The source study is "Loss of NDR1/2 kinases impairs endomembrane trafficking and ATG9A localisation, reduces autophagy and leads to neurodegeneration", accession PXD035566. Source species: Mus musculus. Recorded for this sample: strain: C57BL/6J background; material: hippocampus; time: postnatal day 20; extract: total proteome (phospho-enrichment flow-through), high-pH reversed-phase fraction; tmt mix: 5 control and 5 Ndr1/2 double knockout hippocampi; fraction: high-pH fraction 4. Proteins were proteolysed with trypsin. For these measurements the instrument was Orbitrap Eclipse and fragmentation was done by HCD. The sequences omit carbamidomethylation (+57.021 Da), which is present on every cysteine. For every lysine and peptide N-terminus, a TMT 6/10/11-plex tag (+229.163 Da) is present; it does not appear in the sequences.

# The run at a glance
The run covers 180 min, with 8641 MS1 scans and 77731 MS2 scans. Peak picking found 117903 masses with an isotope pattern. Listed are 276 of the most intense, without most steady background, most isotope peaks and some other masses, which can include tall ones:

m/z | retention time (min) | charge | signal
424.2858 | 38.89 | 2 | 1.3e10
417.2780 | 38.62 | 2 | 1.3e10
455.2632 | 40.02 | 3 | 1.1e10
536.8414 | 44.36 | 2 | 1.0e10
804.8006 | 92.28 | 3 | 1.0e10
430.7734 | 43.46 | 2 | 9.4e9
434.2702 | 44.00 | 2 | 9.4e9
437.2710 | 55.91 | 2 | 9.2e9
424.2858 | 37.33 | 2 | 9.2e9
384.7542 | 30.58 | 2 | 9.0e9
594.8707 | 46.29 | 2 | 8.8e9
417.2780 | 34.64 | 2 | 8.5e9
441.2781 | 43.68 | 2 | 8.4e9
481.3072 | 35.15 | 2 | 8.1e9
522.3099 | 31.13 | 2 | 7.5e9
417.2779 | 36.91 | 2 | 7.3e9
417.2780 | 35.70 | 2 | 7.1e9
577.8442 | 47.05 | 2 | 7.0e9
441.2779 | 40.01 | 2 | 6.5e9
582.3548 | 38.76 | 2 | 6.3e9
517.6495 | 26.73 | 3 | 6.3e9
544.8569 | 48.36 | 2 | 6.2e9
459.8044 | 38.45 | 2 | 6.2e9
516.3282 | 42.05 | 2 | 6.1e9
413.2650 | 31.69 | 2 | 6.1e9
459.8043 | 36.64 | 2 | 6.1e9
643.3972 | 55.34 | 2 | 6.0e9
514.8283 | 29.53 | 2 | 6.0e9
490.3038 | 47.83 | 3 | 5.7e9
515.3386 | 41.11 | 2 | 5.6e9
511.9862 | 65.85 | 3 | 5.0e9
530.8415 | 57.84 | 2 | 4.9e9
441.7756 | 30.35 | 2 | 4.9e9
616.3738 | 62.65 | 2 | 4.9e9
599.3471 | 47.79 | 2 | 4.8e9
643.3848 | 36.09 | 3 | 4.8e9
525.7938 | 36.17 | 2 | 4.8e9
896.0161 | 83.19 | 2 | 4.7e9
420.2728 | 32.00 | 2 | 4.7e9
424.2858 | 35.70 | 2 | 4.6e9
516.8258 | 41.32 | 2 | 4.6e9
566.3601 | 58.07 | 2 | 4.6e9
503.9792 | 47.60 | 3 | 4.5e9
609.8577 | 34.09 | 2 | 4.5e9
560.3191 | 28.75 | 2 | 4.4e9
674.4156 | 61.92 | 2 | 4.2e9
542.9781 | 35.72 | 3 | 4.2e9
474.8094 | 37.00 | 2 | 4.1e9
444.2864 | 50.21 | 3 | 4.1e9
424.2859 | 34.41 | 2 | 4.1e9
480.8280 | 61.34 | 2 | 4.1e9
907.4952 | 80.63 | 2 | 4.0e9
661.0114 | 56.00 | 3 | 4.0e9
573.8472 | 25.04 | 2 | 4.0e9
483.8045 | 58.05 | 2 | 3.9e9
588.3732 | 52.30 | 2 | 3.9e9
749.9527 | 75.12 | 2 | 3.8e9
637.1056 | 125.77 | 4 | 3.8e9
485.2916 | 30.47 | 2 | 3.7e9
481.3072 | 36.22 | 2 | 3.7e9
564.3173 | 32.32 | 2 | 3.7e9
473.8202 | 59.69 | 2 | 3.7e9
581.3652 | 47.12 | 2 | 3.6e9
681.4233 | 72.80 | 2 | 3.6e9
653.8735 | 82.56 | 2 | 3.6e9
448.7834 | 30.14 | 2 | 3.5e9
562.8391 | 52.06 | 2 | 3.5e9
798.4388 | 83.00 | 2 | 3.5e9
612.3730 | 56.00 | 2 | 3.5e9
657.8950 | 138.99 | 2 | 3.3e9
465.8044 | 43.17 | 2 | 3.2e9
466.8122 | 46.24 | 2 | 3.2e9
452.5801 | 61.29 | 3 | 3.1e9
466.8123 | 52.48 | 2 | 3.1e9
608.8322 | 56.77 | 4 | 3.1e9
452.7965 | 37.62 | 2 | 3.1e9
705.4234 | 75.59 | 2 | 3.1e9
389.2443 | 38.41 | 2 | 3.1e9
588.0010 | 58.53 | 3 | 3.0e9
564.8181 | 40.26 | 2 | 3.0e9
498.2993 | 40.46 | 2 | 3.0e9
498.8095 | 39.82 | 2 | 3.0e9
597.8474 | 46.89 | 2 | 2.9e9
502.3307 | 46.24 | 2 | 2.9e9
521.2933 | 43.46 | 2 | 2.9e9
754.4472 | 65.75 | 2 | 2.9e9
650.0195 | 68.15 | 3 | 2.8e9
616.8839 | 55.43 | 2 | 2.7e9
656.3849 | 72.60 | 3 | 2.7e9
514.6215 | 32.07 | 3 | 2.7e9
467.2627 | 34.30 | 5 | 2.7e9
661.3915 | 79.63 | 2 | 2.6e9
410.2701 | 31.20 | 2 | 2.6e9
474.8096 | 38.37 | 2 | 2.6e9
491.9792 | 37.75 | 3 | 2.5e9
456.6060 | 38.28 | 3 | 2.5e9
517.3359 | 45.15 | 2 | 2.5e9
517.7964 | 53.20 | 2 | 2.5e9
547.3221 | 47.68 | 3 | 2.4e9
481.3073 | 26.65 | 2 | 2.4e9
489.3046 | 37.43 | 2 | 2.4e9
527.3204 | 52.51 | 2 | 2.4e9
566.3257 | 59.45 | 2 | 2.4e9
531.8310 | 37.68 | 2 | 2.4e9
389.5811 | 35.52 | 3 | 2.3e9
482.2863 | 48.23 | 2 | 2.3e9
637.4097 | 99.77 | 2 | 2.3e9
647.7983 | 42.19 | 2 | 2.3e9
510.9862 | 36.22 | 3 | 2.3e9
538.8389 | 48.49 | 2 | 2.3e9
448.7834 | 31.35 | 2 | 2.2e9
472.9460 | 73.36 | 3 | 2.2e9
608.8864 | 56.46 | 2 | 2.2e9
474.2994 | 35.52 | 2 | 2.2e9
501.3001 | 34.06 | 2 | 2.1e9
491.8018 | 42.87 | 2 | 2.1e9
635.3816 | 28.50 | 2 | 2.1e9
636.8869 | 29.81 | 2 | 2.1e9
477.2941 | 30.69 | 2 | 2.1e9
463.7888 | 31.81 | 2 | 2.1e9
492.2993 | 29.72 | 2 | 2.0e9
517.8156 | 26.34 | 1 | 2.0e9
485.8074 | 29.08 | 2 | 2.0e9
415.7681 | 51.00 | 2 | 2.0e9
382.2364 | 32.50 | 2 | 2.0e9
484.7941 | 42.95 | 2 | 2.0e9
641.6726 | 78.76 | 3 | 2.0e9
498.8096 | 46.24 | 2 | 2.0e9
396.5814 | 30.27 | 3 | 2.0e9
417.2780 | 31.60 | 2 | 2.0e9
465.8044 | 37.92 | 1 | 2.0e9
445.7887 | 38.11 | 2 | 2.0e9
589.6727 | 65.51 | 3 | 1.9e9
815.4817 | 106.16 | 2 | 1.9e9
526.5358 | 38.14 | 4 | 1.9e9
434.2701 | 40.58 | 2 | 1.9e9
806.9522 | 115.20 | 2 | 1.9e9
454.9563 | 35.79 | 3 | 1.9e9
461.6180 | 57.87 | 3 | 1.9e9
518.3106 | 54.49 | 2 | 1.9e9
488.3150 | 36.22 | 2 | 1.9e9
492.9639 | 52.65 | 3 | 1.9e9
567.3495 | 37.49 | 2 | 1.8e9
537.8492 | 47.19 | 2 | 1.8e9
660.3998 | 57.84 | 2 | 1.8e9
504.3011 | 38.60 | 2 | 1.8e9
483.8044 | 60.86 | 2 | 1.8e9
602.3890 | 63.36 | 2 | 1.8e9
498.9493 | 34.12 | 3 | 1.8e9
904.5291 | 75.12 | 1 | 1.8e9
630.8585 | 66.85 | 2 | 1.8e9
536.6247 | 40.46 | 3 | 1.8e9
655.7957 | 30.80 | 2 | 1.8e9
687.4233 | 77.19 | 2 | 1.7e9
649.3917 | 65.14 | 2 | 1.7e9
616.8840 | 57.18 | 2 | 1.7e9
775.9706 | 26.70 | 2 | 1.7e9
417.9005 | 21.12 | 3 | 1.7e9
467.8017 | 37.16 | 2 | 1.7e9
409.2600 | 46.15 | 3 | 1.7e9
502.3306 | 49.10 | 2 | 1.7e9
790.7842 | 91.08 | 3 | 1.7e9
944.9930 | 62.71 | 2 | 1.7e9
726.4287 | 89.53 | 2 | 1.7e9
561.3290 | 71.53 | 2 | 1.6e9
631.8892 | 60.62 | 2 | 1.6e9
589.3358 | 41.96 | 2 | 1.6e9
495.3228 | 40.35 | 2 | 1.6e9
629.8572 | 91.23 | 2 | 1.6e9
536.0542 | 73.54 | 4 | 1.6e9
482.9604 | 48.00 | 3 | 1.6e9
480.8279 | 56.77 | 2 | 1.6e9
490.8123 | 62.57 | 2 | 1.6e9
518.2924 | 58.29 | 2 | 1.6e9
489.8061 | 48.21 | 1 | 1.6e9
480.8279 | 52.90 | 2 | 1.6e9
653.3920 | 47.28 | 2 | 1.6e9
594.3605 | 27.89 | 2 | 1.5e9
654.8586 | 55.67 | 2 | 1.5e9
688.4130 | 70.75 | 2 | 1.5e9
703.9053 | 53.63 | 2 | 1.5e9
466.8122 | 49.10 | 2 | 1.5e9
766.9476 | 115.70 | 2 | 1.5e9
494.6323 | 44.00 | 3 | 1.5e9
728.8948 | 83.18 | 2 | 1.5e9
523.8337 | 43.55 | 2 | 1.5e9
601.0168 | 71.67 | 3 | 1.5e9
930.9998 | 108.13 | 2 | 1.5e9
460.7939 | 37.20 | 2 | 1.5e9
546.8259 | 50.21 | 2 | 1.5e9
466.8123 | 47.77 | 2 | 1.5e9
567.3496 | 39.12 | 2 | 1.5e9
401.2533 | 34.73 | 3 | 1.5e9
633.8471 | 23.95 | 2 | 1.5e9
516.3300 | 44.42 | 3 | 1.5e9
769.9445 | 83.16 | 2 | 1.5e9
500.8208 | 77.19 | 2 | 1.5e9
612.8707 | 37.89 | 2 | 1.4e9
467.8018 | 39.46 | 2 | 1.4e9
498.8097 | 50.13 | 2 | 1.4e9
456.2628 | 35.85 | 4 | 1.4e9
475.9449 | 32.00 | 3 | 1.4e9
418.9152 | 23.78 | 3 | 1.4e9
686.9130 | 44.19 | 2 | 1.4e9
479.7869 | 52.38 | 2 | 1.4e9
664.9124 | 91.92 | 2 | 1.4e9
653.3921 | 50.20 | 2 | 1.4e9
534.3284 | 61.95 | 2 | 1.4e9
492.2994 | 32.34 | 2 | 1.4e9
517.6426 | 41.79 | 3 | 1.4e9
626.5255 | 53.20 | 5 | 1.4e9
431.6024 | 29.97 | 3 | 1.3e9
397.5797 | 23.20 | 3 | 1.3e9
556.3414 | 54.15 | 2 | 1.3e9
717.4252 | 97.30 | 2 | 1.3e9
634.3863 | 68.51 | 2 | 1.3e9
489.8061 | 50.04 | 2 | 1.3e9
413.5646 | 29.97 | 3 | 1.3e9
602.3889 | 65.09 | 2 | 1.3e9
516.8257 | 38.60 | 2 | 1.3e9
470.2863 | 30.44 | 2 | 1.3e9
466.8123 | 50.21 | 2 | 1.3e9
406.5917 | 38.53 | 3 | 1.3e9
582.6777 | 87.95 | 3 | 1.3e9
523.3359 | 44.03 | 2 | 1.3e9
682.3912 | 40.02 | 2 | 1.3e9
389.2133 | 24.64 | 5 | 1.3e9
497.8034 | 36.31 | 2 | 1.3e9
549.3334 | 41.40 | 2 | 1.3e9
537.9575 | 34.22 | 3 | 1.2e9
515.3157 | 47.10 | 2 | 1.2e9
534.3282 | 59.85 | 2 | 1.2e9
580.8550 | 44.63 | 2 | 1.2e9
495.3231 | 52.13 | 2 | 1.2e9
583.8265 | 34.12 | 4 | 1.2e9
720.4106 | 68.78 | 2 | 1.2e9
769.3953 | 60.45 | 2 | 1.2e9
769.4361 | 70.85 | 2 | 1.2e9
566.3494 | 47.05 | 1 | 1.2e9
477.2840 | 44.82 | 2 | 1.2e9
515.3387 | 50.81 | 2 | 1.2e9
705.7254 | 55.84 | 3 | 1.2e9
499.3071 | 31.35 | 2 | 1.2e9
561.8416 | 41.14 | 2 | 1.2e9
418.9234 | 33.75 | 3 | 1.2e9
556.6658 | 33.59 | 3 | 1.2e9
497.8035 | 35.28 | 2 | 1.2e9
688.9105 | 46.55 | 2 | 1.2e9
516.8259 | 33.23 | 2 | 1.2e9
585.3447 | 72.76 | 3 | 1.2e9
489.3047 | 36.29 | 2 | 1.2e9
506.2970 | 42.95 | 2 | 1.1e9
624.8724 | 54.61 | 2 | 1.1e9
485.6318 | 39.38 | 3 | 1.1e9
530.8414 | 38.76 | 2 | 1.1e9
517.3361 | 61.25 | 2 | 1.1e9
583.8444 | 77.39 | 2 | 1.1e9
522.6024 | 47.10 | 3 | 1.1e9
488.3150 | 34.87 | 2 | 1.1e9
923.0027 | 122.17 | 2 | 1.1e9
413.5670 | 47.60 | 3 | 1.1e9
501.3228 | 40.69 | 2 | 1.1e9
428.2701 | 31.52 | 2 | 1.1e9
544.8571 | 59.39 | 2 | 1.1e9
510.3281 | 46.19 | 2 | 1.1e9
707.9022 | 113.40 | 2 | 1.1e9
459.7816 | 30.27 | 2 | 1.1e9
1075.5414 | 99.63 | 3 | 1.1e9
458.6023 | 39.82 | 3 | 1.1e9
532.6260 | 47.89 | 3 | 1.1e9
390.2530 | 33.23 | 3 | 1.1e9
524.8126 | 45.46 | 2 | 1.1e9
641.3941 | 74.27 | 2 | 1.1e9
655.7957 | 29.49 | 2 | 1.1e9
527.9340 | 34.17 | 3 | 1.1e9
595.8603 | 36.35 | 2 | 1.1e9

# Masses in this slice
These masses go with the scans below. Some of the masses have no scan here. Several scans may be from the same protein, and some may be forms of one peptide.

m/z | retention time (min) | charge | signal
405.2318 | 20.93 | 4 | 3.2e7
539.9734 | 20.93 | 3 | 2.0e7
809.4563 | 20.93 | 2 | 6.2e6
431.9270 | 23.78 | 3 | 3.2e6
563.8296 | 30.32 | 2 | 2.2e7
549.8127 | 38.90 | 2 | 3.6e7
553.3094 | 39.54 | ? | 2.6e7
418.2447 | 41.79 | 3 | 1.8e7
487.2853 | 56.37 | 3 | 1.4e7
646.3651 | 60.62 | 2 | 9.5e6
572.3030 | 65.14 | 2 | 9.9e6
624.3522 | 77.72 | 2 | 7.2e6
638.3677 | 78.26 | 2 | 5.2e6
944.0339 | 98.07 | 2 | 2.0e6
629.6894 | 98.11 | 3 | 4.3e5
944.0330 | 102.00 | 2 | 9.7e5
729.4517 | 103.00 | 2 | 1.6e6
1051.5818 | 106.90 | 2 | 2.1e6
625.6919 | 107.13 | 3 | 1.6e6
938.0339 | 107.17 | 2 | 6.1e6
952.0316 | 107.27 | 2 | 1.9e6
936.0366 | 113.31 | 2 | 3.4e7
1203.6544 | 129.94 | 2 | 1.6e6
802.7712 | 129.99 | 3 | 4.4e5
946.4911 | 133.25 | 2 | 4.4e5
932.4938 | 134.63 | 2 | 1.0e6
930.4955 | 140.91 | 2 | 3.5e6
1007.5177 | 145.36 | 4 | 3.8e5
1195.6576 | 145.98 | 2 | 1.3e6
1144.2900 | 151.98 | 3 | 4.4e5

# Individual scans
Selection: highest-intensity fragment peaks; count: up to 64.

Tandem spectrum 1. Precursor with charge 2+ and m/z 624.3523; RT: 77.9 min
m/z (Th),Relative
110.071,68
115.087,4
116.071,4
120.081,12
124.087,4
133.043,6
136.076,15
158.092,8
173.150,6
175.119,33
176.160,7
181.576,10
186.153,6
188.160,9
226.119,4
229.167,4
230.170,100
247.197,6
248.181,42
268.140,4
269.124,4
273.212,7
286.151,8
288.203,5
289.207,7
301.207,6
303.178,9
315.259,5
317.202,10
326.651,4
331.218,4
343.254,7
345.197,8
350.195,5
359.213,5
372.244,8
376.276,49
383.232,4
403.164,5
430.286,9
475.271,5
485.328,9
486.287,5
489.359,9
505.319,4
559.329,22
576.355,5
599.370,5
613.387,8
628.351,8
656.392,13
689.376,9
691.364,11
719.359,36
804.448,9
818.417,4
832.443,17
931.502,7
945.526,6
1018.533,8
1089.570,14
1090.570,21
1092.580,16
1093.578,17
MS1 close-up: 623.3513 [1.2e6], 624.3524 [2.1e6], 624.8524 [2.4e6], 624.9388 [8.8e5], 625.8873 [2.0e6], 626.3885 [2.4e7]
Putative IDs:
1. SLECIIQR | near certain
Ions assigned: 175.119 y1 +R, 303.178 y2 +Q, 689.376 y5 +CII, 818.417 y6 +E, 931.502 y7 +L, 317.202 b1 +S, 430.286 b2 +L, 559.329 b3 +E, 719.359 b4 +C, 832.443 b5 +I, 945.526 b6 +I, 158.092 y1-NH3, 286.151 y2-NH3, 289.207 a1, 691.364 a4, 804.448 a5, 403.164 int. LEC, 133.043 C(cam) immonium, 230.170 intact tag

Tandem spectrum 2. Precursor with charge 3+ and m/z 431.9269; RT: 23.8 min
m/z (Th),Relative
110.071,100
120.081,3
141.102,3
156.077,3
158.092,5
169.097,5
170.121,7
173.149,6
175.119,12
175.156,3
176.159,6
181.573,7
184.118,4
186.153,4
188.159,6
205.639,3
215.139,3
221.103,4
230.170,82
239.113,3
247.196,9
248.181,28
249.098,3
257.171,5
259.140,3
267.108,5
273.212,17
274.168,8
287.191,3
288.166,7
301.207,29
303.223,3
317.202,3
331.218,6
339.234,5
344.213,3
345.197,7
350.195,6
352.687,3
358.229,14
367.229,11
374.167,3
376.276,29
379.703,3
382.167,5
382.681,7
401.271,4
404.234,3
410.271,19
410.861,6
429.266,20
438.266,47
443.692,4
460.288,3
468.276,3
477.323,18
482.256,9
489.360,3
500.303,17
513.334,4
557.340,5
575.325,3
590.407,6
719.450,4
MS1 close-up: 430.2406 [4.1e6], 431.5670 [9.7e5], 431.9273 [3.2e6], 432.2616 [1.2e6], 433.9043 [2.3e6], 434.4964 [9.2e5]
Putative IDs:
1. AHHEITK | near certain
Ions assigned: 376.276 y1 +K, 477.323 y2 +T, 590.407 y3 +I, 719.450 y4 +E, 301.207 b1 +A, 438.266 b2 +H, 575.325 b3 +H, 288.166 b3²⁺, 352.687 b4²⁺ +E, 287.191 y3-NH3²⁺, 273.212 a1, 410.271 a2, 215.139 int. IT, 239.113 int. HE-CO, 249.098 int. HE-H2O, 267.108 int. HE, 110.071 H immonium, 230.170 intact tag

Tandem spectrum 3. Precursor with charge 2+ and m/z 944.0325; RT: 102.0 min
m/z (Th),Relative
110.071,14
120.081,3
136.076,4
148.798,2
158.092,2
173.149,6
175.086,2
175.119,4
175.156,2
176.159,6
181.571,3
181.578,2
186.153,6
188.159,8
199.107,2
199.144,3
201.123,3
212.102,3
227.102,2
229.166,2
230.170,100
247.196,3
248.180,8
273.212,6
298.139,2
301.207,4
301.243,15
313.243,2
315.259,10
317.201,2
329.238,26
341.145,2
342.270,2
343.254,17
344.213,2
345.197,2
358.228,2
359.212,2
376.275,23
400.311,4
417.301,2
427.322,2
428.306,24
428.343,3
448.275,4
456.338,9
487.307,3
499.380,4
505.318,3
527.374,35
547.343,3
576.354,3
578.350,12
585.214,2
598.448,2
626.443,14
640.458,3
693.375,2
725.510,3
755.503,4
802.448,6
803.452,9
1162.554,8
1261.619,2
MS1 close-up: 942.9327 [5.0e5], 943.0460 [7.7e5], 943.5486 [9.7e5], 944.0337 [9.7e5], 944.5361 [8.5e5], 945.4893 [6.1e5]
Putative IDs:
1. VVVVVPNEEDW(ox)K | very likely
Ions assigned: 376.275 y1 +K, 578.350 y2 +W(ox), 693.375 y3 +D, 1162.554 y7, 1261.619 y8 +V, 329.238 b1 +V, 428.306 b2 +V, 527.374 b3 +V, 626.443 b4 +V, 725.510 b5 +V, 301.243 a1, 400.311 a2, 499.380 a3, 598.448 a4, 341.145 int. PNE, 585.214 int. PNEED, 230.170 intact tag

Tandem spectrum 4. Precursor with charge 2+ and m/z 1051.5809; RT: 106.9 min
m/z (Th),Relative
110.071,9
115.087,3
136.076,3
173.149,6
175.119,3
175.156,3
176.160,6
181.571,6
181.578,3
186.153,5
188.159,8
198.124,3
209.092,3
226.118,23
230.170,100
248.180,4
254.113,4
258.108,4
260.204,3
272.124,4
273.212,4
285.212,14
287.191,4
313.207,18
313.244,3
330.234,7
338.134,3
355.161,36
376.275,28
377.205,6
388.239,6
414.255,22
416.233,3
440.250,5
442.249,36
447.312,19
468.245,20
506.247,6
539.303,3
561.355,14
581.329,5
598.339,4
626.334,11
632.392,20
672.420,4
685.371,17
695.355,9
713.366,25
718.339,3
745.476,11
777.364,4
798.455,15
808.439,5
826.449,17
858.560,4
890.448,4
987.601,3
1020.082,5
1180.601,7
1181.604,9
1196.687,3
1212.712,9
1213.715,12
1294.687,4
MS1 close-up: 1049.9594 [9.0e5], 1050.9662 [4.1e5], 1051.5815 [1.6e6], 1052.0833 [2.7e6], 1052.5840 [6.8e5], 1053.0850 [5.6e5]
Putative IDs:
1. M(ox)EPSSLPQEIIANAK | near certain
Ions assigned: 376.275 y1 +K, 447.312 y2 +A, 561.355 y3 +N, 632.392 y4 +A, 745.476 y5 +I, 858.560 y6 +I, 987.601 y7 +E, 1212.712 y9 +PQ, 377.205 b1 +M(ox), 506.247 b2 +E, 777.364 b5 +PSS, 890.448 b6 +L, 442.249 b2-CH4SO, 539.303 b3-CH4SO, 626.334 b4-CH4SO, 713.366 b5-CH4SO, 826.449 b6-CH4SO, 1180.601 b9-CH4SO, 230.170 intact tag, 1181.604 b9-CH4SO iso1, 1213.715 y9 iso1

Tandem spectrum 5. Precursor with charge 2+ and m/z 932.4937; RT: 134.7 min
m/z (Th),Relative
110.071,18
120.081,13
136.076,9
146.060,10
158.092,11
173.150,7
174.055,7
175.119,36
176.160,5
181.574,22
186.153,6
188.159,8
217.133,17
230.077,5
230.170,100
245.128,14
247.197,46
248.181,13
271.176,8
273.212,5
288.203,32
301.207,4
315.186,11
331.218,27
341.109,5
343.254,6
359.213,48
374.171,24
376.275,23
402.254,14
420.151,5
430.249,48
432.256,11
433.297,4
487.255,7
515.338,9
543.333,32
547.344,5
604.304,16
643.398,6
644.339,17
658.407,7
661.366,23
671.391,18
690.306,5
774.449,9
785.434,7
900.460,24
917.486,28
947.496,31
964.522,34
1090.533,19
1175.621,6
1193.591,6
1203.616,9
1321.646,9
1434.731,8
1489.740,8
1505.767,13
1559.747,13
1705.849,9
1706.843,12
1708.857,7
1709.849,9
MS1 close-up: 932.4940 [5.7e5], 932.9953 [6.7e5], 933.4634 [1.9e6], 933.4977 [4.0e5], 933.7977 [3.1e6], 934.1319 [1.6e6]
Putative IDs:
1. EALQNDW(kyn)LPFELR | very likely
Ions assigned: 175.119 y1 +R, 288.203 y2 +L, 661.366 y5 +PFE, 774.449 y6 +L, 964.522 y7 +W(kyn), 1193.591 y9 +ND, 1321.646 y10 +Q, 1434.731 y11 +L, 1505.767 y12 +A, 359.213 b1 +E, 430.249 b2 +A, 543.333 b3 +L, 671.391 b4 +Q, 785.434 b5 +N, 900.460 b6 +D, 1090.533 b7 +W(kyn), 1203.616 b8 +L, 158.092 y1-NH3, 271.176 y2-NH3, 644.339 y5-NH3, 947.496 y7-NH3, 1559.747 b11-NH3, 331.218 a1, 402.254 a2, 515.338 a3, 643.398 a4, 1175.621 a8, 217.133 int. PF-CO, 230.077 int. ND, 245.128 int. PF, 374.171 int. PFE, 420.151 int. NDW(kyn), 487.255 int. LPFE, 120.081 F immonium, 230.170 intact tag

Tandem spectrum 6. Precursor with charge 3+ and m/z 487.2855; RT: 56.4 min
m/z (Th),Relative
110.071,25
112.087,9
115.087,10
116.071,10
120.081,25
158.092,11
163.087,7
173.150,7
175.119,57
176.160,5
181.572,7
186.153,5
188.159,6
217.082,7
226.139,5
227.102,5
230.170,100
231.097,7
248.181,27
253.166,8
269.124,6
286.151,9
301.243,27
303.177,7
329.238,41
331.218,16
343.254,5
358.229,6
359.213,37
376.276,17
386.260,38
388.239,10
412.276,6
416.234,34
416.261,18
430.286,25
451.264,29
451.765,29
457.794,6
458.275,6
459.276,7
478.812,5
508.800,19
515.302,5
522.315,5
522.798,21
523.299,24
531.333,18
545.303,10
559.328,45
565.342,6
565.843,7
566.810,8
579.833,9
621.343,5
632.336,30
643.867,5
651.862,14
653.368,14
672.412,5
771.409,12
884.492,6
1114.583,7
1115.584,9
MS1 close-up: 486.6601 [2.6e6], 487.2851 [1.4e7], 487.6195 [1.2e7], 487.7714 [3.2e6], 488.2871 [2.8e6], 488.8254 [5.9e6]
Putative IDs:
1. VTELRSELQR | near certain
Ions assigned: 175.119 y1 +R, 303.177 y2 +Q, 416.261 y3 +L, 545.303 y4 +E, 632.336 y5 +S, 451.264 y7²⁺ +LR, 329.238 b1 +V, 430.286 b2 +T, 559.328 b3 +E, 672.412 b4 +L, 458.275 b6²⁺ +RS, 522.798 b7²⁺ +E, 158.092 y1-NH3, 286.151 y2-NH3, 771.409 y6-NH3, 884.492 y7-NH3, 1114.583 y9-NH3, 412.276 b2-H2O, 301.243 a1, 531.333 a3, 112.087 R-NH3 immonium, 230.170 intact tag, 451.765 y7²⁺ iso1, 523.299 b7²⁺ iso1, 1115.584 y9-NH3 iso1

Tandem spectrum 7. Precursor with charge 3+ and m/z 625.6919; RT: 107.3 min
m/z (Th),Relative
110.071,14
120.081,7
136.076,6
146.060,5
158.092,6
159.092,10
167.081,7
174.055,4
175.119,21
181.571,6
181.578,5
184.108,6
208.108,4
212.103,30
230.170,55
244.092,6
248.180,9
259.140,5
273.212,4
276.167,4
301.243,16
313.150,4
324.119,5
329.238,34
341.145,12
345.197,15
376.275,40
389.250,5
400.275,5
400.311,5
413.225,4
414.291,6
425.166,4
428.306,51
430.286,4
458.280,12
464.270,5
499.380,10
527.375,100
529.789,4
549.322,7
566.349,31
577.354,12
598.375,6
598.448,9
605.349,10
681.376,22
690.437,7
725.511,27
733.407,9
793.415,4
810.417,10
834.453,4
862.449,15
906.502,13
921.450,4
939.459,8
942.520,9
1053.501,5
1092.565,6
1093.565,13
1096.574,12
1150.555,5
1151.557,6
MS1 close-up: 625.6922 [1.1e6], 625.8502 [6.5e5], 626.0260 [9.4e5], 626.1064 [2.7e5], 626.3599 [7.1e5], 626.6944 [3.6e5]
Compared with scan 3, this peptide measures about 12.00 Da lighter. The peaks in common include that scan's b1, b2, b3, b5 and y1. Moved by the same mass: that scan's y2 to 566.349, y3 to 681.376, y7 to 1150.555.
Putative IDs:
1. VVVVVPNEEDW(kyn)K | very likely
Ions assigned: 376.275 y1 +K, 566.349 y2 +W(kyn), 681.376 y3 +D, 810.417 y4 +E, 939.459 y5 +E, 1053.501 y6 +N, 1150.555 y7 +P, 329.238 b1 +V, 428.306 b2 +V, 527.375 b3 +V, 725.511 b5 +VV, 549.322 y2-NH3, 921.450 y5-H2O, 301.243 a1, 400.311 a2, 499.380 a3, 184.108 int. PN-CO, 212.103 int. PN, 244.092 int. NE, 341.145 int. PNE, 159.092 W immonium, 230.170 intact tag, 1151.557 y7 iso1

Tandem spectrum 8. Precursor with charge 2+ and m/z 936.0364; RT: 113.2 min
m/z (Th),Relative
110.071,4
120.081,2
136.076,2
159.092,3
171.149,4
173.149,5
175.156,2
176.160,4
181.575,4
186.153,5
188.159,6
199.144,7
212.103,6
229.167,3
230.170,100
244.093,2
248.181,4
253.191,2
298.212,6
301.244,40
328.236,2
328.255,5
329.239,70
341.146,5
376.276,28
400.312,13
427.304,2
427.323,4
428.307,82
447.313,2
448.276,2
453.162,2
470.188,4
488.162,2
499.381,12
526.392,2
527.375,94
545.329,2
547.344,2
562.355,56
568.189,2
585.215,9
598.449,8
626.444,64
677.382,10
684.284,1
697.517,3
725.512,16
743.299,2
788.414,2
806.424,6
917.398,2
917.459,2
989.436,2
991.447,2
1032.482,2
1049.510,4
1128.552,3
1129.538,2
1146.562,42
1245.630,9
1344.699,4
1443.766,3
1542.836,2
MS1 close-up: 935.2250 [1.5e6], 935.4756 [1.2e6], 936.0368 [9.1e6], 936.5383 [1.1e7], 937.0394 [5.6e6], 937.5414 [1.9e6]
Compared with scan 7, this peptide measures about 4.00 Da lighter. The peaks in common include that scan's b1, b2, b3, b5 and y1. Moved by the same mass: that scan's y2 to 562.355, y3 to 677.382, y4 to 806.424, y6 to 1049.510, y7 to 1146.562.
Putative IDs:
1. VVVVVPNEEDWK | near certain
Ions assigned: 376.276 y1 +K, 562.355 y2 +W, 677.382 y3 +D, 806.424 y4 +E, 1049.510 y6 +NE, 1146.562 y7 +P, 1245.630 y8 +V, 1344.699 y9 +V, 1443.766 y10 +V, 1542.836 y11 +V, 329.239 b1 +V, 428.307 b2 +V, 527.375 b3 +V, 626.444 b4 +V, 725.512 b5 +V, 545.329 y2-NH3, 788.414 y4-H2O, 917.459 y5-H2O, 1032.482 y6-NH3, 1128.552 y7-H2O, 1129.538 y7-NH3, 301.244 a1, 400.312 a2, 499.381 a3, 598.449 a4, 697.517 a5, 171.149 int. VV-CO, 199.144 int. VV, 212.103 int. PN, 244.093 int. NE, 298.212 int. VVV, 341.146 int. PNE, 470.188 int. PNEE, 488.162 int. NEED, 585.215 int. PNEED, 159.092 W immonium, 230.170 intact tag

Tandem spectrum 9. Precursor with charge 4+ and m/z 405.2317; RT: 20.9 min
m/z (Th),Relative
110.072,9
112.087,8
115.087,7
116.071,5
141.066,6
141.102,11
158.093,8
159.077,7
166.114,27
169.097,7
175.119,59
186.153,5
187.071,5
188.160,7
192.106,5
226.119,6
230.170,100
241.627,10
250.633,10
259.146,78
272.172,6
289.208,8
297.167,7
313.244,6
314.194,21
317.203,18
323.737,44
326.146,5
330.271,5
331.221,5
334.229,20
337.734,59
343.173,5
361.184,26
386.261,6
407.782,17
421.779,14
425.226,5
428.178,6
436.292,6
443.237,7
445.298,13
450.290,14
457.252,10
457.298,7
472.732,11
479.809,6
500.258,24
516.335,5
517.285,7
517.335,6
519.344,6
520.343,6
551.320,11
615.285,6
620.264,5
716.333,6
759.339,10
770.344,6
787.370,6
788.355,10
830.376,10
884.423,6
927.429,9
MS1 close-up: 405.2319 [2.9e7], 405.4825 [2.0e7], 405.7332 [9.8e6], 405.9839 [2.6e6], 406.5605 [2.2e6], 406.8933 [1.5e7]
Putative IDs:
1. SKPAGSDGERR | near certain
Ions assigned: 175.119 y1 +R, 331.221 y2 +R, 166.114 y2²⁺, 517.285 y4 +GE, 259.146 y4²⁺, 472.732 y9²⁺, 317.203 b1 +S, 337.734 b2²⁺ +K, 386.261 b3²⁺ +P, 421.779 b4²⁺ +A, 450.290 b5²⁺ +G, 551.320 b7²⁺ +SD, 158.093 y1-NH3, 314.194 y2-NH3, 443.237 y3-NH3, 500.258 y4-NH3, 250.633 y4-NH3²⁺, 615.285 y5-NH3, 759.339 y7-NH3, 830.376 y8-NH3, 927.429 y9-NH3, 289.208 a1, 141.102 int. PA-CO, 159.077 int. GE-CO, 169.097 int. PA, 187.071 int. GE, 226.119 int. PAG, 343.173 int. GER, 428.178 int. PAGSD, 112.087 R-NH3 immonium, 230.170 intact tag

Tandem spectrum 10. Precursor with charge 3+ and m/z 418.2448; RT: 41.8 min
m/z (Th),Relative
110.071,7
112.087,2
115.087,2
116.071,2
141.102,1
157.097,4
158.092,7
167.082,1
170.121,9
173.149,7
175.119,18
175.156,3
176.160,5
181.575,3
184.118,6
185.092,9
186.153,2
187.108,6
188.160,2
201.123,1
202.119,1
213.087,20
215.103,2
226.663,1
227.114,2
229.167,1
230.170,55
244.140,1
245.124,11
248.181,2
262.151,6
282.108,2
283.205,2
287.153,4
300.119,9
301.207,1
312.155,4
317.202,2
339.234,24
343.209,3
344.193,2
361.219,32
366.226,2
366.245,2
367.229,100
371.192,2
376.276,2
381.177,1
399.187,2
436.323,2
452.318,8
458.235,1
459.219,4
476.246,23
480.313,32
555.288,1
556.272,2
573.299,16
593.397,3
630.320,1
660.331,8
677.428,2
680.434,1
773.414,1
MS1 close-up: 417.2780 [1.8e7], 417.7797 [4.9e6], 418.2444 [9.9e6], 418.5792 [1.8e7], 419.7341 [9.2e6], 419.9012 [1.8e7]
Putative IDs:
1. HLLSPDVSR | near certain
Ions assigned: 175.119 y1 +R, 262.151 y2 +S, 361.219 y3 +V, 476.246 y4 +D, 573.299 y5 +P, 287.153 y5²⁺, 660.331 y6 +S, 773.414 y7 +L, 367.229 b1 +H, 184.118 b1²⁺, 480.313 b2 +L, 593.397 b3 +L, 680.434 b4 +S, 158.092 y1-NH3, 244.140 y2-H2O, 245.124 y2-NH3, 343.209 y3-H2O, 344.193 y3-NH3, 458.235 y4-H2O, 459.219 y4-NH3, 555.288 y5-H2O, 556.272 y5-NH3, 339.234 a1, 452.318 a2, 157.097 int. SP-CO, 167.082 int. SP-H2O, 185.092 int. SP, 187.108 int. VS, 201.123 int. LS, 213.087 int. PD, 215.103 int. DV, 282.108 int. SPD-H2O, 300.119 int. SPD, 312.155 int. PDV, 399.187 int. SPDV, 110.071 H immonium, 112.087 R-NH3 immonium, 230.170 intact tag

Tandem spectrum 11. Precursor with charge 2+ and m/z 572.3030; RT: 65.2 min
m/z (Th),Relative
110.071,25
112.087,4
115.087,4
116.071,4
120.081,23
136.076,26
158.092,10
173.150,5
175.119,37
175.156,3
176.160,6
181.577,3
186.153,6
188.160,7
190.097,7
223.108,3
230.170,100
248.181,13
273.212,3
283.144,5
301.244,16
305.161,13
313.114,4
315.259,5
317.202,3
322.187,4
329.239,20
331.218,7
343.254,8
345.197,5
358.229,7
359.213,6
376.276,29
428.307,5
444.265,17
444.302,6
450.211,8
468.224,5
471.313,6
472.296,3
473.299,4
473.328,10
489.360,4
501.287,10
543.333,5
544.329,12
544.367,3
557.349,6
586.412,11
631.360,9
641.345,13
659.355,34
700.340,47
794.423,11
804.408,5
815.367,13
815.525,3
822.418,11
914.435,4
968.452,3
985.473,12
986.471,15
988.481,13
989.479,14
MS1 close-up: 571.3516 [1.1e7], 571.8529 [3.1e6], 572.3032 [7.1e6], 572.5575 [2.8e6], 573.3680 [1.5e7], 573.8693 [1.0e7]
Putative IDs:
1. VDGASYFR | near certain
Ions assigned: 175.119 y1 +R, 322.187 y2 +F, 700.340 y6, 815.367 y7 +D, 329.239 b1 +V, 444.265 b2 +D, 501.287 b3 +G, 659.355 b5 +AS, 822.418 b6 +Y, 158.092 y1-NH3, 305.161 y2-NH3, 468.224 y3-NH3, 641.345 b5-H2O, 804.408 b6-H2O, 301.244 a1, 631.360 a5, 794.423 a6, 112.087 R-NH3 immonium, 120.081 F immonium, 136.076 Y immonium, 230.170 intact tag

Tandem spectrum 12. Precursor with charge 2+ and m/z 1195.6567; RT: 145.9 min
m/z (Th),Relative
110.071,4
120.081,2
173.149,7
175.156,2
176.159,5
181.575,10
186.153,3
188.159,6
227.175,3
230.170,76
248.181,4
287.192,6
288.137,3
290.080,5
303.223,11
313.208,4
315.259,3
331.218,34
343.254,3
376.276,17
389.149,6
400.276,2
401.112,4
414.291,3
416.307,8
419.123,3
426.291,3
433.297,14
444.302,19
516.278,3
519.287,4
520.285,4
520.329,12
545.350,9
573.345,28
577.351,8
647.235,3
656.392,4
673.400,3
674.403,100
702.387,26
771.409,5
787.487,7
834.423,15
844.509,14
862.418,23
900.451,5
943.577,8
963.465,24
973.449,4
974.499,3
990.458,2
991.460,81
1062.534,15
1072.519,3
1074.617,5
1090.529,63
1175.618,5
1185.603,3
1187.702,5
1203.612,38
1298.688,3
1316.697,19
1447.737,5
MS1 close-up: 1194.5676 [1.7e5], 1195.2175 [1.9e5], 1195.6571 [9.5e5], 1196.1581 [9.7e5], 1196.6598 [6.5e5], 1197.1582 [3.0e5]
Putative IDs:
1. TIEECEVILMVGLPGSGK | near certain
Ions assigned: 376.276 y1 +K, 433.297 y2 +G, 520.329 y3 +S, 577.351 y4 +G, 674.403 y5 +P, 787.487 y6 +L, 844.509 y7 +G, 943.577 y8 +V, 1074.617 y9 +M, 1187.702 y10 +L, 331.218 b1 +T, 444.302 b2 +I, 573.345 b3 +E, 702.387 b4 +E, 862.418 b5 +C, 991.460 b6 +E, 1090.529 b7 +V, 1203.612 b8 +I, 1316.697 b9 +L, 1447.737 b10 +M, 656.392 y5-H2O, 426.291 b2-H2O, 973.449 b6-H2O, 1072.519 b7-H2O, 1185.603 b8-H2O, 1298.688 b9-H2O, 303.223 a1, 416.307 a2, 545.350 a3, 834.423 a5, 963.465 a6, 1062.534 a7, 1175.618 a8, 227.175 int. IL, 288.137 int. MVG, 290.080 int. EC, 389.149 int. CEV, 401.112 int. EEC-H2O, 419.123 int. EEC, 230.170 intact tag

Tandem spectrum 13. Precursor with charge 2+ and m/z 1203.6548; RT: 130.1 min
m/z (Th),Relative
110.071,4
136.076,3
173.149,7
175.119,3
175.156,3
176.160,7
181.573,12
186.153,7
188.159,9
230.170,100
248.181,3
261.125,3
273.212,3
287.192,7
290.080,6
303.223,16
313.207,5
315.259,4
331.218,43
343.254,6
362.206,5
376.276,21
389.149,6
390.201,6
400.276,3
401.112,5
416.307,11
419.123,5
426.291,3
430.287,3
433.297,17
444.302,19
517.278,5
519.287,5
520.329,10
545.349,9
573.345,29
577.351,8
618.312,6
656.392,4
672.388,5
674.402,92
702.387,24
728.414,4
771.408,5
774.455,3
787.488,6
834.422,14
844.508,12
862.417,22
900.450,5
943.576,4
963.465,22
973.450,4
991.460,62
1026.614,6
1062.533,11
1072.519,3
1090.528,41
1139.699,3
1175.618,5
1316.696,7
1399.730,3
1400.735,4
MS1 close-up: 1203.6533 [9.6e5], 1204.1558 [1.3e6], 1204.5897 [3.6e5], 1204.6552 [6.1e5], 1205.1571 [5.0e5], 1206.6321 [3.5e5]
Compared with scan 12, this peptide measures about 16.00 Da heavier. The peaks in common include scan 12's y1, y2, y3, y4, y5, y6, y7 and y8.
Putative IDs:
1. TIEECEVILM(ox)VGLPGSGK | near certain
Ions assigned: 376.276 y1 +K, 433.297 y2 +G, 520.329 y3 +S, 577.351 y4 +G, 674.402 y5 +P, 787.488 y6 +L, 844.508 y7 +G, 943.576 y8 +V, 331.218 b1 +T, 444.302 b2 +I, 573.345 b3 +E, 702.387 b4 +E, 862.417 b5 +C, 991.460 b6 +E, 1090.528 b7 +V, 1316.696 b9 +IL, 656.392 y5-H2O, 1026.614 y9-CH4SO, 1139.699 y10-CH4SO, 426.291 b2-H2O, 973.450 b6-H2O, 1072.519 b7-H2O, 1399.730 b10-CH4SO, 303.223 a1, 416.307 a2, 545.349 a3, 834.422 a5, 963.465 a6, 1062.533 a7, 261.125 int. LM(ox), 290.080 int. EC, 389.149 int. CEV, 401.112 int. EEC-H2O, 419.123 int. EEC, 230.170 intact tag, 1400.735 b10-CH4SO iso1

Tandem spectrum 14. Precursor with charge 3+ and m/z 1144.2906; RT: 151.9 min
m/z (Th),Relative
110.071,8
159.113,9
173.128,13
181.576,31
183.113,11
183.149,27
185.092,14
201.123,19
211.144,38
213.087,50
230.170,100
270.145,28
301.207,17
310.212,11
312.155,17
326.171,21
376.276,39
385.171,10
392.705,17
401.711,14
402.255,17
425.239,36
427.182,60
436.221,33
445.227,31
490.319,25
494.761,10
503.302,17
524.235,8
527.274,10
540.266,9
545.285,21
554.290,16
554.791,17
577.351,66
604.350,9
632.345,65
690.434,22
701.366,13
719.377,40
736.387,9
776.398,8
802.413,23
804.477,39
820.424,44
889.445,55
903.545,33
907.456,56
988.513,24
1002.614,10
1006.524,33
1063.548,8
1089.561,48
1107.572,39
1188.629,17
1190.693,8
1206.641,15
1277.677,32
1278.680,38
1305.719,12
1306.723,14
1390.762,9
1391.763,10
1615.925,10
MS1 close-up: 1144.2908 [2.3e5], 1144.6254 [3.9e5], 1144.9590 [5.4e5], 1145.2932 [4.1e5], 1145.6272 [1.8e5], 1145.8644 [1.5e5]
Putative IDs:
1. ATTESTSVTVAIPDVDPLVDSTVVNISNK | near certain
Ions assigned: 376.276 y1 +K, 490.319 y2 +N, 577.351 y3 +S, 690.434 y4 +I, 804.477 y5 +N, 903.545 y6 +V, 1002.614 y7 +V, 1190.693 y9 +ST, 1305.719 y10 +D, 301.207 b1 +A, 402.255 b2 +T, 503.302 b3 +T, 632.345 b4 +E, 719.377 b5 +S, 820.424 b6 +T, 907.456 b7 +S, 1006.524 b8 +V, 1107.572 b9 +T, 1206.641 b10 +V, 1277.677 b11 +A, 1390.762 b12 +I, 701.366 b5-H2O, 802.413 b6-H2O, 889.445 b7-H2O, 988.513 b8-H2O, 1089.561 b9-H2O, 1188.629 b10-H2O, 604.350 a4, 173.128 int. VT-CO, 183.113 int. VT-H2O, 183.149 int. IP-CO, 185.092 int. PD-CO, 201.123 int. VT, 211.144 int. IP, 213.087 int. PD, 310.212 int. PLV, 312.155 int. PDV, 326.171 int. IPD, 425.239 int. IPDV, 427.182 int. PDVD, 524.235 int. PDVDP, 230.170 intact tag, 1278.680 b11 iso1, 1306.723 y10 iso1, 1391.763 b12 iso1

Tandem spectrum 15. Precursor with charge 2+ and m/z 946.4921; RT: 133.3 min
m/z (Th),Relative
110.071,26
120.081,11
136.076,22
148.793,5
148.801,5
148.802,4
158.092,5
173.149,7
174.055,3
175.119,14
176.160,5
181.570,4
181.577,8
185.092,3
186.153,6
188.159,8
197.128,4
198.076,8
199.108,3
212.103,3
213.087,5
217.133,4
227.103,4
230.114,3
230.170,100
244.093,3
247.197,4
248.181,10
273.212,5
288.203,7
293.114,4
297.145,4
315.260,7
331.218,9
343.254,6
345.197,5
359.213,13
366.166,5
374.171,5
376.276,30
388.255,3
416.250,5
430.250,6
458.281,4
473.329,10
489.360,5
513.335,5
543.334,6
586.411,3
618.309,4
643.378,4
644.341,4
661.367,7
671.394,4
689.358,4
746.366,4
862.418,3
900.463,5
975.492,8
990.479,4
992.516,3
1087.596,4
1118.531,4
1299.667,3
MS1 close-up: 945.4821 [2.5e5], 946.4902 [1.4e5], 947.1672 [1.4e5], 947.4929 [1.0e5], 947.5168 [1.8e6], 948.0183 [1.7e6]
Relative to scan 5, the neutral mass is about 28.00 Da heavier. Shared peaks include scan 5's b1, b2, b3, b4, b6, y1, y2 and y5. Moved by the same mass: scan 5's b7 to 1118.531, y7 to 992.516.
Putative IDs:
1. EALQNDW(diox)LPFELR | very likely
Ions assigned: 175.119 y1 +R, 288.203 y2 +L, 661.367 y5 +PFE, 992.516 y7 +W(diox)L, 359.213 b1 +E, 430.250 b2 +A, 543.334 b3 +L, 671.394 b4 +Q, 900.463 b6 +ND, 1118.531 b7 +W(diox), 158.092 y1-NH3, 644.341 y5-NH3, 975.492 y7-NH3, 331.218 a1, 374.171 int. PFE, 120.081 F immonium, 230.170 intact tag

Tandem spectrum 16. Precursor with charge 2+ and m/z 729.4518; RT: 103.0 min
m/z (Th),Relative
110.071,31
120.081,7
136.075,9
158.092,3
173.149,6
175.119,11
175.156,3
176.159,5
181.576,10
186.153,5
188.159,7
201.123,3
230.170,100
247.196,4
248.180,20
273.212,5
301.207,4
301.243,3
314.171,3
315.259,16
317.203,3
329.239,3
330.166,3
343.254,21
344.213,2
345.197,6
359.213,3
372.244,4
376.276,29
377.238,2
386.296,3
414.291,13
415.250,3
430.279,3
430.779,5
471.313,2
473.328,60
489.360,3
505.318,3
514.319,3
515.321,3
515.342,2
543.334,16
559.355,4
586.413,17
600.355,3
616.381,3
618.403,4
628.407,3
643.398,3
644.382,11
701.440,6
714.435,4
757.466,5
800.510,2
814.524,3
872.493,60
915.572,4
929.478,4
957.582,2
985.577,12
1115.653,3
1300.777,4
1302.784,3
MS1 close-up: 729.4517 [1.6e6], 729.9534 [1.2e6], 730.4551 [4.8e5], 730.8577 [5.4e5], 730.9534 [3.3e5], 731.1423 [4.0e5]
Putative IDs:
1. LAETLDIPK | near certain
Ions assigned: 376.276 y1 +K, 473.328 y2 +P, 586.413 y3 +I, 701.440 y4 +D, 814.524 y5 +L, 915.572 y6 +T, 1115.653 y8 +AE, 343.254 b1 +L, 414.291 b2 +A, 543.334 b3 +E, 644.382 b4 +T, 757.466 b5 +L, 872.493 b6 +D, 985.577 b7 +I, 315.259 a1, 386.296 a2, 515.342 a3, 957.582 a7, 330.166 int. TLD, 230.170 intact tag

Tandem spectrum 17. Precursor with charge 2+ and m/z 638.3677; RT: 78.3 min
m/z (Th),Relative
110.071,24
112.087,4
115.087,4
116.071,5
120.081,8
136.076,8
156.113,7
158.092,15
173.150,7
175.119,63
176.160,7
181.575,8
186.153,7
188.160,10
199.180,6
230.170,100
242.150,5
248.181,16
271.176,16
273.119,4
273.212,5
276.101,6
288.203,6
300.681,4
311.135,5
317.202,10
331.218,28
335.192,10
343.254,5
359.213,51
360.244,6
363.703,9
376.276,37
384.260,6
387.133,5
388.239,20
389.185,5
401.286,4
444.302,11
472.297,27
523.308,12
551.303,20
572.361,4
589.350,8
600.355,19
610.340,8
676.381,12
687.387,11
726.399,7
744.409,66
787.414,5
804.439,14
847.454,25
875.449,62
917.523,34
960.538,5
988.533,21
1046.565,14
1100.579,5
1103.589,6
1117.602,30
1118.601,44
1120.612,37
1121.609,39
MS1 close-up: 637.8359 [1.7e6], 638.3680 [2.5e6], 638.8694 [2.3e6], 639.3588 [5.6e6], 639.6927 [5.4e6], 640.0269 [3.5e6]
Putative IDs:
1. EIQSGMLLR | near certain
Ions assigned: 175.119 y1 +R, 288.203 y2 +L, 401.286 y3 +L, 589.350 y5 +GM, 676.381 y6 +S, 804.439 y7 +Q, 917.523 y8 +I, 359.213 b1 +E, 472.297 b2 +I, 600.355 b3 +Q, 687.387 b4 +S, 744.409 b5 +G, 875.449 b6 +M, 988.533 b7 +L, 158.092 y1-NH3, 271.176 y2-NH3, 384.260 y3-NH3, 787.414 y7-NH3, 726.399 b5-H2O, 331.218 a1, 444.302 a2, 572.361 a3, 847.454 a6, 960.538 a7, 242.150 int. IQ, 273.119 int. QSG, 276.101 int. SGM, 389.185 int. SGML, 112.087 R-NH3 immonium, 230.170 intact tag

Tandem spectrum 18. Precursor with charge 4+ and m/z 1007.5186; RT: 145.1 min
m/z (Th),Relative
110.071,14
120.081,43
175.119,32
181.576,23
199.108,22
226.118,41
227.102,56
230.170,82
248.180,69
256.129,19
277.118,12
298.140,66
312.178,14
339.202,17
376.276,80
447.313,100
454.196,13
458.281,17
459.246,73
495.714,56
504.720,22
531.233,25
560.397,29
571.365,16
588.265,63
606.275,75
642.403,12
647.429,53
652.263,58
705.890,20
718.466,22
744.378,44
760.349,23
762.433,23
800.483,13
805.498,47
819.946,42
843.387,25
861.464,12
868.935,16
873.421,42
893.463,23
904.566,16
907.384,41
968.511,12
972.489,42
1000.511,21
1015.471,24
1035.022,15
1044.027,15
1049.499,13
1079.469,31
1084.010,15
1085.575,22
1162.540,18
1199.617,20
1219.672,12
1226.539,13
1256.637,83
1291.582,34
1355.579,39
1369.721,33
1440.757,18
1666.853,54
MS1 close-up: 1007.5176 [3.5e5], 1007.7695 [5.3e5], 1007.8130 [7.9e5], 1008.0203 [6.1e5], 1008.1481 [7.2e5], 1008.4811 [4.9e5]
Putative IDs: no reliable match

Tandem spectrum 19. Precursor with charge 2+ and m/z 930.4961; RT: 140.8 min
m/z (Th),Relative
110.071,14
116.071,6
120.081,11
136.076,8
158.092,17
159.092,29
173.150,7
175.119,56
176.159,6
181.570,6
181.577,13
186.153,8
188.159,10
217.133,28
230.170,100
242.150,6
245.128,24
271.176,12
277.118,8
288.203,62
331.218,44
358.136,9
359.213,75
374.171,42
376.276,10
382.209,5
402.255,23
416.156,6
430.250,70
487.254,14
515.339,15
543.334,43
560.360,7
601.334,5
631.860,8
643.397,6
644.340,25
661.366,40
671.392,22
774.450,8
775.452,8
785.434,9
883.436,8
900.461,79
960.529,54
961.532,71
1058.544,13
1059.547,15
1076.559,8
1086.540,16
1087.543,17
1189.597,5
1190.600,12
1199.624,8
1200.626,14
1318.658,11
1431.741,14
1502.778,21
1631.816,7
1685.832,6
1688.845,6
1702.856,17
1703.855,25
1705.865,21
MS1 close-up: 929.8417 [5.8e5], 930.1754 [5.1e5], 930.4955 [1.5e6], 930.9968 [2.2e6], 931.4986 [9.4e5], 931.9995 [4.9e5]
Compared with scan 5, the neutral mass is about 4.00 Da lighter. The peaks in common include that scan's b3, b4, b5, b6, y1, y2, y5 and y6. Shifted by that mass: that scan's b7 to 1086.540, b8 to 1199.624, y7 to 960.529, y9 to 1189.597.
Putative IDs:
1. EALQNDWLPFELR | near certain
Ions assigned: 175.119 y1 +R, 288.203 y2 +L, 661.366 y5 +PFE, 774.450 y6 +L, 960.529 y7 +W, 1189.597 y9 +ND, 359.213 b1 +E, 430.250 b2 +A, 543.334 b3 +L, 671.392 b4 +Q, 785.434 b5 +N, 900.461 b6 +D, 1086.540 b7 +W, 1199.624 b8 +L, 158.092 y1-NH3, 271.176 y2-NH3, 644.340 y5-NH3, 883.436 b6-NH3, 331.218 a1, 402.255 a2, 515.339 a3, 643.397 a4, 1058.544 a7, 217.133 int. PF-CO, 242.150 int. LQ, 245.128 int. PF, 277.118 int. FE, 358.136 int. QND, 374.171 int. PFE, 416.156 int. NDW, 487.254 int. LPFE, 120.081 F immonium, 159.092 W immonium, 230.170 intact tag, 775.452 y6 iso1, 1059.547 a7 iso1, 1087.543 b7 iso1

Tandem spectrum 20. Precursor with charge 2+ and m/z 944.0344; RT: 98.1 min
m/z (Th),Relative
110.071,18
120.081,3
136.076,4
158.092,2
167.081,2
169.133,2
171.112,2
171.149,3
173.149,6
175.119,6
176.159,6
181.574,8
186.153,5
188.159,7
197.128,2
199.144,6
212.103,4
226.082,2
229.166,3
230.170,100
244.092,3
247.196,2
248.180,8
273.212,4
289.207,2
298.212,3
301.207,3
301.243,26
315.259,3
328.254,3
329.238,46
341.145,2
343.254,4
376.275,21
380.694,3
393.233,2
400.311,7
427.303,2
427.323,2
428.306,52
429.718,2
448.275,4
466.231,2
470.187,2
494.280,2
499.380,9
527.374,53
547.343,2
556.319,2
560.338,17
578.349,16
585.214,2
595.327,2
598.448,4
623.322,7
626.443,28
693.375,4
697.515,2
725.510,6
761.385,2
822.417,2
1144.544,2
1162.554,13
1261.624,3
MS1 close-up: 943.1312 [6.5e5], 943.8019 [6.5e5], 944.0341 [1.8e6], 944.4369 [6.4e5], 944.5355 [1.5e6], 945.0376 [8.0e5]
Same precursor as scan 3, but 4 min earlier. Shared peaks include that scan's b3, b4, b5, y1, y2, y3, y7 and y8.
Putative IDs:
1. VVVVVPNEEDW(ox)K | very likely
Ions assigned: 376.275 y1 +K, 578.349 y2 +W(ox), 693.375 y3 +D, 822.417 y4 +E, 1162.554 y7 +PNE, 1261.624 y8 +V, 329.238 b1 +V, 428.306 b2 +V, 527.374 b3 +V, 626.443 b4 +V, 725.510 b5 +V, 560.338 y2-H2O, 1144.544 y7-H2O, 301.243 a1, 400.311 a2, 499.380 a3, 598.448 a4, 697.515 a5, 169.133 int. VP-CO, 171.149 int. VV-CO, 197.128 int. VP, 199.144 int. VV, 212.103 int. PN, 226.082 int. NE-H2O, 244.092 int. NE, 298.212 int. VVV, 341.145 int. PNE, 470.187 int. PNEE, 585.214 int. PNEED, 230.170 intact tag

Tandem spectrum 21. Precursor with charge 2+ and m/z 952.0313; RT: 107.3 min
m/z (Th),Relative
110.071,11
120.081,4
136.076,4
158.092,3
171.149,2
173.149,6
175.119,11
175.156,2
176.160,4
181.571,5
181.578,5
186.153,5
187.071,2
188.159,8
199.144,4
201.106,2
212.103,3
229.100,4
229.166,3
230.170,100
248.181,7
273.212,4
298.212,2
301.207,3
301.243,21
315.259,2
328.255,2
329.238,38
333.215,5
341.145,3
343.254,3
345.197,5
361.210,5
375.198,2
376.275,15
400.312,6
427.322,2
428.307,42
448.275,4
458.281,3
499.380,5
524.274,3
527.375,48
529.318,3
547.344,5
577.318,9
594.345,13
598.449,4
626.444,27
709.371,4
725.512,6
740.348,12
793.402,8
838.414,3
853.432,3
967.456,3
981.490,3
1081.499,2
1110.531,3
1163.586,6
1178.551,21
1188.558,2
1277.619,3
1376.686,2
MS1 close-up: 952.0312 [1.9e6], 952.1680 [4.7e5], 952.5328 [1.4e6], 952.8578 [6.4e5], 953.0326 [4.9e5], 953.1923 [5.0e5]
Relative to scan 8, this peptide measures about 31.99 Da heavier. The peaks in common include that scan's b1, b2, b3, b4, b5 and y1. Moved by the same mass: that scan's y2 to 594.345, y3 to 709.371, y4 to 838.414, y6 to 1081.499, y7 to 1178.551.
Putative IDs:
1. VVVVVPNEEDW(diox)K | very likely
Ions assigned: 376.275 y1 +K, 594.345 y2 +W(diox), 709.371 y3 +D, 838.414 y4 +E, 967.456 y5 +E, 1081.499 y6 +N, 1178.551 y7 +P, 1277.619 y8 +V, 1376.686 y9 +V, 329.238 b1 +V, 428.307 b2 +V, 527.375 b3 +V, 626.444 b4 +V, 725.512 b5 +V, 577.318 y2-NH3, 301.243 a1, 400.312 a2, 499.380 a3, 598.449 a4, 171.149 int. VV-CO, 199.144 int. VV, 212.103 int. PN, 298.212 int. VVV, 341.145 int. PNE, 230.170 intact tag

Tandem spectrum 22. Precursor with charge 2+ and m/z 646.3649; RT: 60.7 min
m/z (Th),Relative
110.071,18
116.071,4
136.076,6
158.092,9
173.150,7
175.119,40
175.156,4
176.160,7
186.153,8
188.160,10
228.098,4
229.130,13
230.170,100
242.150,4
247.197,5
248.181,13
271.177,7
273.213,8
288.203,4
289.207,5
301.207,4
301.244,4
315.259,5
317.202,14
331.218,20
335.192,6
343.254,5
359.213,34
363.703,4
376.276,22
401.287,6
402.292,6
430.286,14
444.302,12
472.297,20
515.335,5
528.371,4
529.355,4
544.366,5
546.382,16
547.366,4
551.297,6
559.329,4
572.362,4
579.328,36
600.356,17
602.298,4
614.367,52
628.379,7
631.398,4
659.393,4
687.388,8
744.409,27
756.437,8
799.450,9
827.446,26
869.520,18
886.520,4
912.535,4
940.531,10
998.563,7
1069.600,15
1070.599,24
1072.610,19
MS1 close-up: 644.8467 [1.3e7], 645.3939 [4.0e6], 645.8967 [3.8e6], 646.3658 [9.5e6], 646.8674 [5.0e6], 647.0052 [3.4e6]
Relative to scan 17, this peptide measures about 15.99 Da heavier. Shared peaks include scan 17's b1, b2, b3, b4, b5, y1, y2 and y3.
Putative IDs:
1. EIQSGM(ox)LLR | near certain
Ions assigned: 175.119 y1 +R, 288.203 y2 +L, 401.287 y3 +L, 359.213 b1 +E, 472.297 b2 +I, 600.356 b3 +Q, 687.388 b4 +S, 744.409 b5 +G, 158.092 y1-NH3, 271.177 y2-NH3, 628.379 y6-CH4SO, 756.437 y7-CH4SO, 869.520 y8-CH4SO, 827.446 b6-CH4SO, 940.531 b7-CH4SO, 331.218 a1, 444.302 a2, 572.362 a3, 659.393 a4, 614.367 prec-CH4SO²⁺, 230.170 intact tag

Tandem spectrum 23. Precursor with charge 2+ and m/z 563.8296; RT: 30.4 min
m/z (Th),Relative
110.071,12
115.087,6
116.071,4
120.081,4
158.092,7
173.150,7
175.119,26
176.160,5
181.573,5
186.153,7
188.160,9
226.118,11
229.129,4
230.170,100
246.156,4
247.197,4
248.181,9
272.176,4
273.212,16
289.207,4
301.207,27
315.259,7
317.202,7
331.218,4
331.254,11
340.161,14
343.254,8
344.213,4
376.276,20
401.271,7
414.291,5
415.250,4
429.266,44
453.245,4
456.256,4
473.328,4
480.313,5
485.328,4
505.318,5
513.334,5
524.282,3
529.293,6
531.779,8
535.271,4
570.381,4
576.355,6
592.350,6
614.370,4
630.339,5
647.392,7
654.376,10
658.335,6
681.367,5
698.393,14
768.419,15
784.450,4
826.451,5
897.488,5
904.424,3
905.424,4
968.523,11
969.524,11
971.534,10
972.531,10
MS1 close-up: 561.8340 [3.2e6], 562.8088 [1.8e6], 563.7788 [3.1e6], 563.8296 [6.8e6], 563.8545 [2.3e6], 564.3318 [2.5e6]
Putative IDs:
1. AQPQNLAR | near certain
Ions assigned: 175.119 y1 +R, 246.156 y2 +A, 698.393 y6, 826.451 y7 +Q, 301.207 b1 +A, 429.266 b2 +Q, 654.376 b4 +PQ, 768.419 b5 +N, 158.092 y1-NH3, 229.129 y2-NH3, 456.256 y4-NH3, 681.367 y6-NH3, 273.212 a1, 401.271 a2, 340.161 int. PQN, 453.245 int. PQNL, 524.282 int. PQNLA, 230.170 intact tag

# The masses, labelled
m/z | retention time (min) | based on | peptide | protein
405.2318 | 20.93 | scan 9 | SKPAGSDGERR | Hnrnpul2
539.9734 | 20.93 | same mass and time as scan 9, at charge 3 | SKPAGSDGERR | Hnrnpul2
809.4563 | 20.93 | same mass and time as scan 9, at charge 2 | SKPAGSDGERR | Hnrnpul2
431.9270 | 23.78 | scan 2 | AHHEITK | Magee2
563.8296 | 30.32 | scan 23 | AQPQNLAR | Ubxn6
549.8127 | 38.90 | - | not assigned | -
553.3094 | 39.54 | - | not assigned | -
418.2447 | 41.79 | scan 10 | HLLSPDVSR | Cacna1e
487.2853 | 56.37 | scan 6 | VTELRSELQR | Hnrnpul2
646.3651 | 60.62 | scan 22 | EIQSGM(ox)LLR | Inpp4a
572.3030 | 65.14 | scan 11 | VDGASYFR | Cacna1e
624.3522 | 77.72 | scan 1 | SLECIIQR | Inpp4a
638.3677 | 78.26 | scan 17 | EIQSGMLLR | Inpp4a
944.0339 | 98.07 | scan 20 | VVVVVPNEEDW(ox)K | Hnrnpul2
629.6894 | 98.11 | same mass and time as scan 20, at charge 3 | VVVVVPNEEDW(ox)K | Hnrnpul2
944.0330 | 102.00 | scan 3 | VVVVVPNEEDW(ox)K | Hnrnpul2
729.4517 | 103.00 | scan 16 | LAETLDIPK | Magee2
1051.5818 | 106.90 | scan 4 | M(ox)EPSSLPQEIIANAK | Cacna1e
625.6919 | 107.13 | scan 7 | VVVVVPNEEDW(kyn)K | Hnrnpul2
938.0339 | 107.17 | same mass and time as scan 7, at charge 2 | VVVVVPNEEDW(kyn)K | Hnrnpul2
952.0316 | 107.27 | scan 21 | VVVVVPNEEDW(diox)K | Hnrnpul2
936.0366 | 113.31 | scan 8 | VVVVVPNEEDWK | Hnrnpul2
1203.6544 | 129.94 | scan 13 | TIEECEVILM(ox)VGLPGSGK | Hnrnpul2
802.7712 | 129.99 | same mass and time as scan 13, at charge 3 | TIEECEVILM(ox)VGLPGSGK | Hnrnpul2
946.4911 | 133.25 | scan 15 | EALQNDW(diox)LPFELR | Ubxn6
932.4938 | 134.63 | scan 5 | EALQNDW(kyn)LPFELR | Ubxn6
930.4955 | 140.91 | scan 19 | EALQNDWLPFELR | Ubxn6
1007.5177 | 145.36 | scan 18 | not assigned | -
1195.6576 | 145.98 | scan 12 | TIEECEVILMVGLPGSGK | Hnrnpul2
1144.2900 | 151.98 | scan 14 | ATTESTSVTVAIPDVDPLVDSTVVNISNK | Cacna1e

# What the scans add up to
- Scans 1, 17 and 22: 2 peptides of Inositol polyphosphate-4-phosphatase type I A (Inpp4a, Q9EPW0). These scans cover residues 538-545 and 747-755 of its 939 residues.
- Scans 2 and 16: 2 peptides of MAGE family member E2 (Magee2, Q52KG3). These scans cover residues 168-176 and 471-477 of its 523 residues.
- Scans 3, 6, 7, 8, 9, 12, 13, 20 and 21: 4 peptides of Heterogeneous nuclear ribonucleoprotein U-like protein 2 (Hnrnpul2, Q00PI9). These scans cover residues 8-17, 186-196, 446-463 and 557-568 of its 745 residues.
- Scans 4, 10, 11 and 14: 4 peptides of Voltage-dependent R-type calcium channel subunit alpha-1E (Cacna1e, Q61290). These scans cover residues 453-460, 1065-1093, 1905-1919 and 2051-2059 of its 2272 residues.
- Scans 5, 15, 19 and 23: 2 peptides of UBX domain-containing protein 6 (Ubxn6, Q99PL6). These scans cover residues 248-255 and 368-380 of its 442 residues.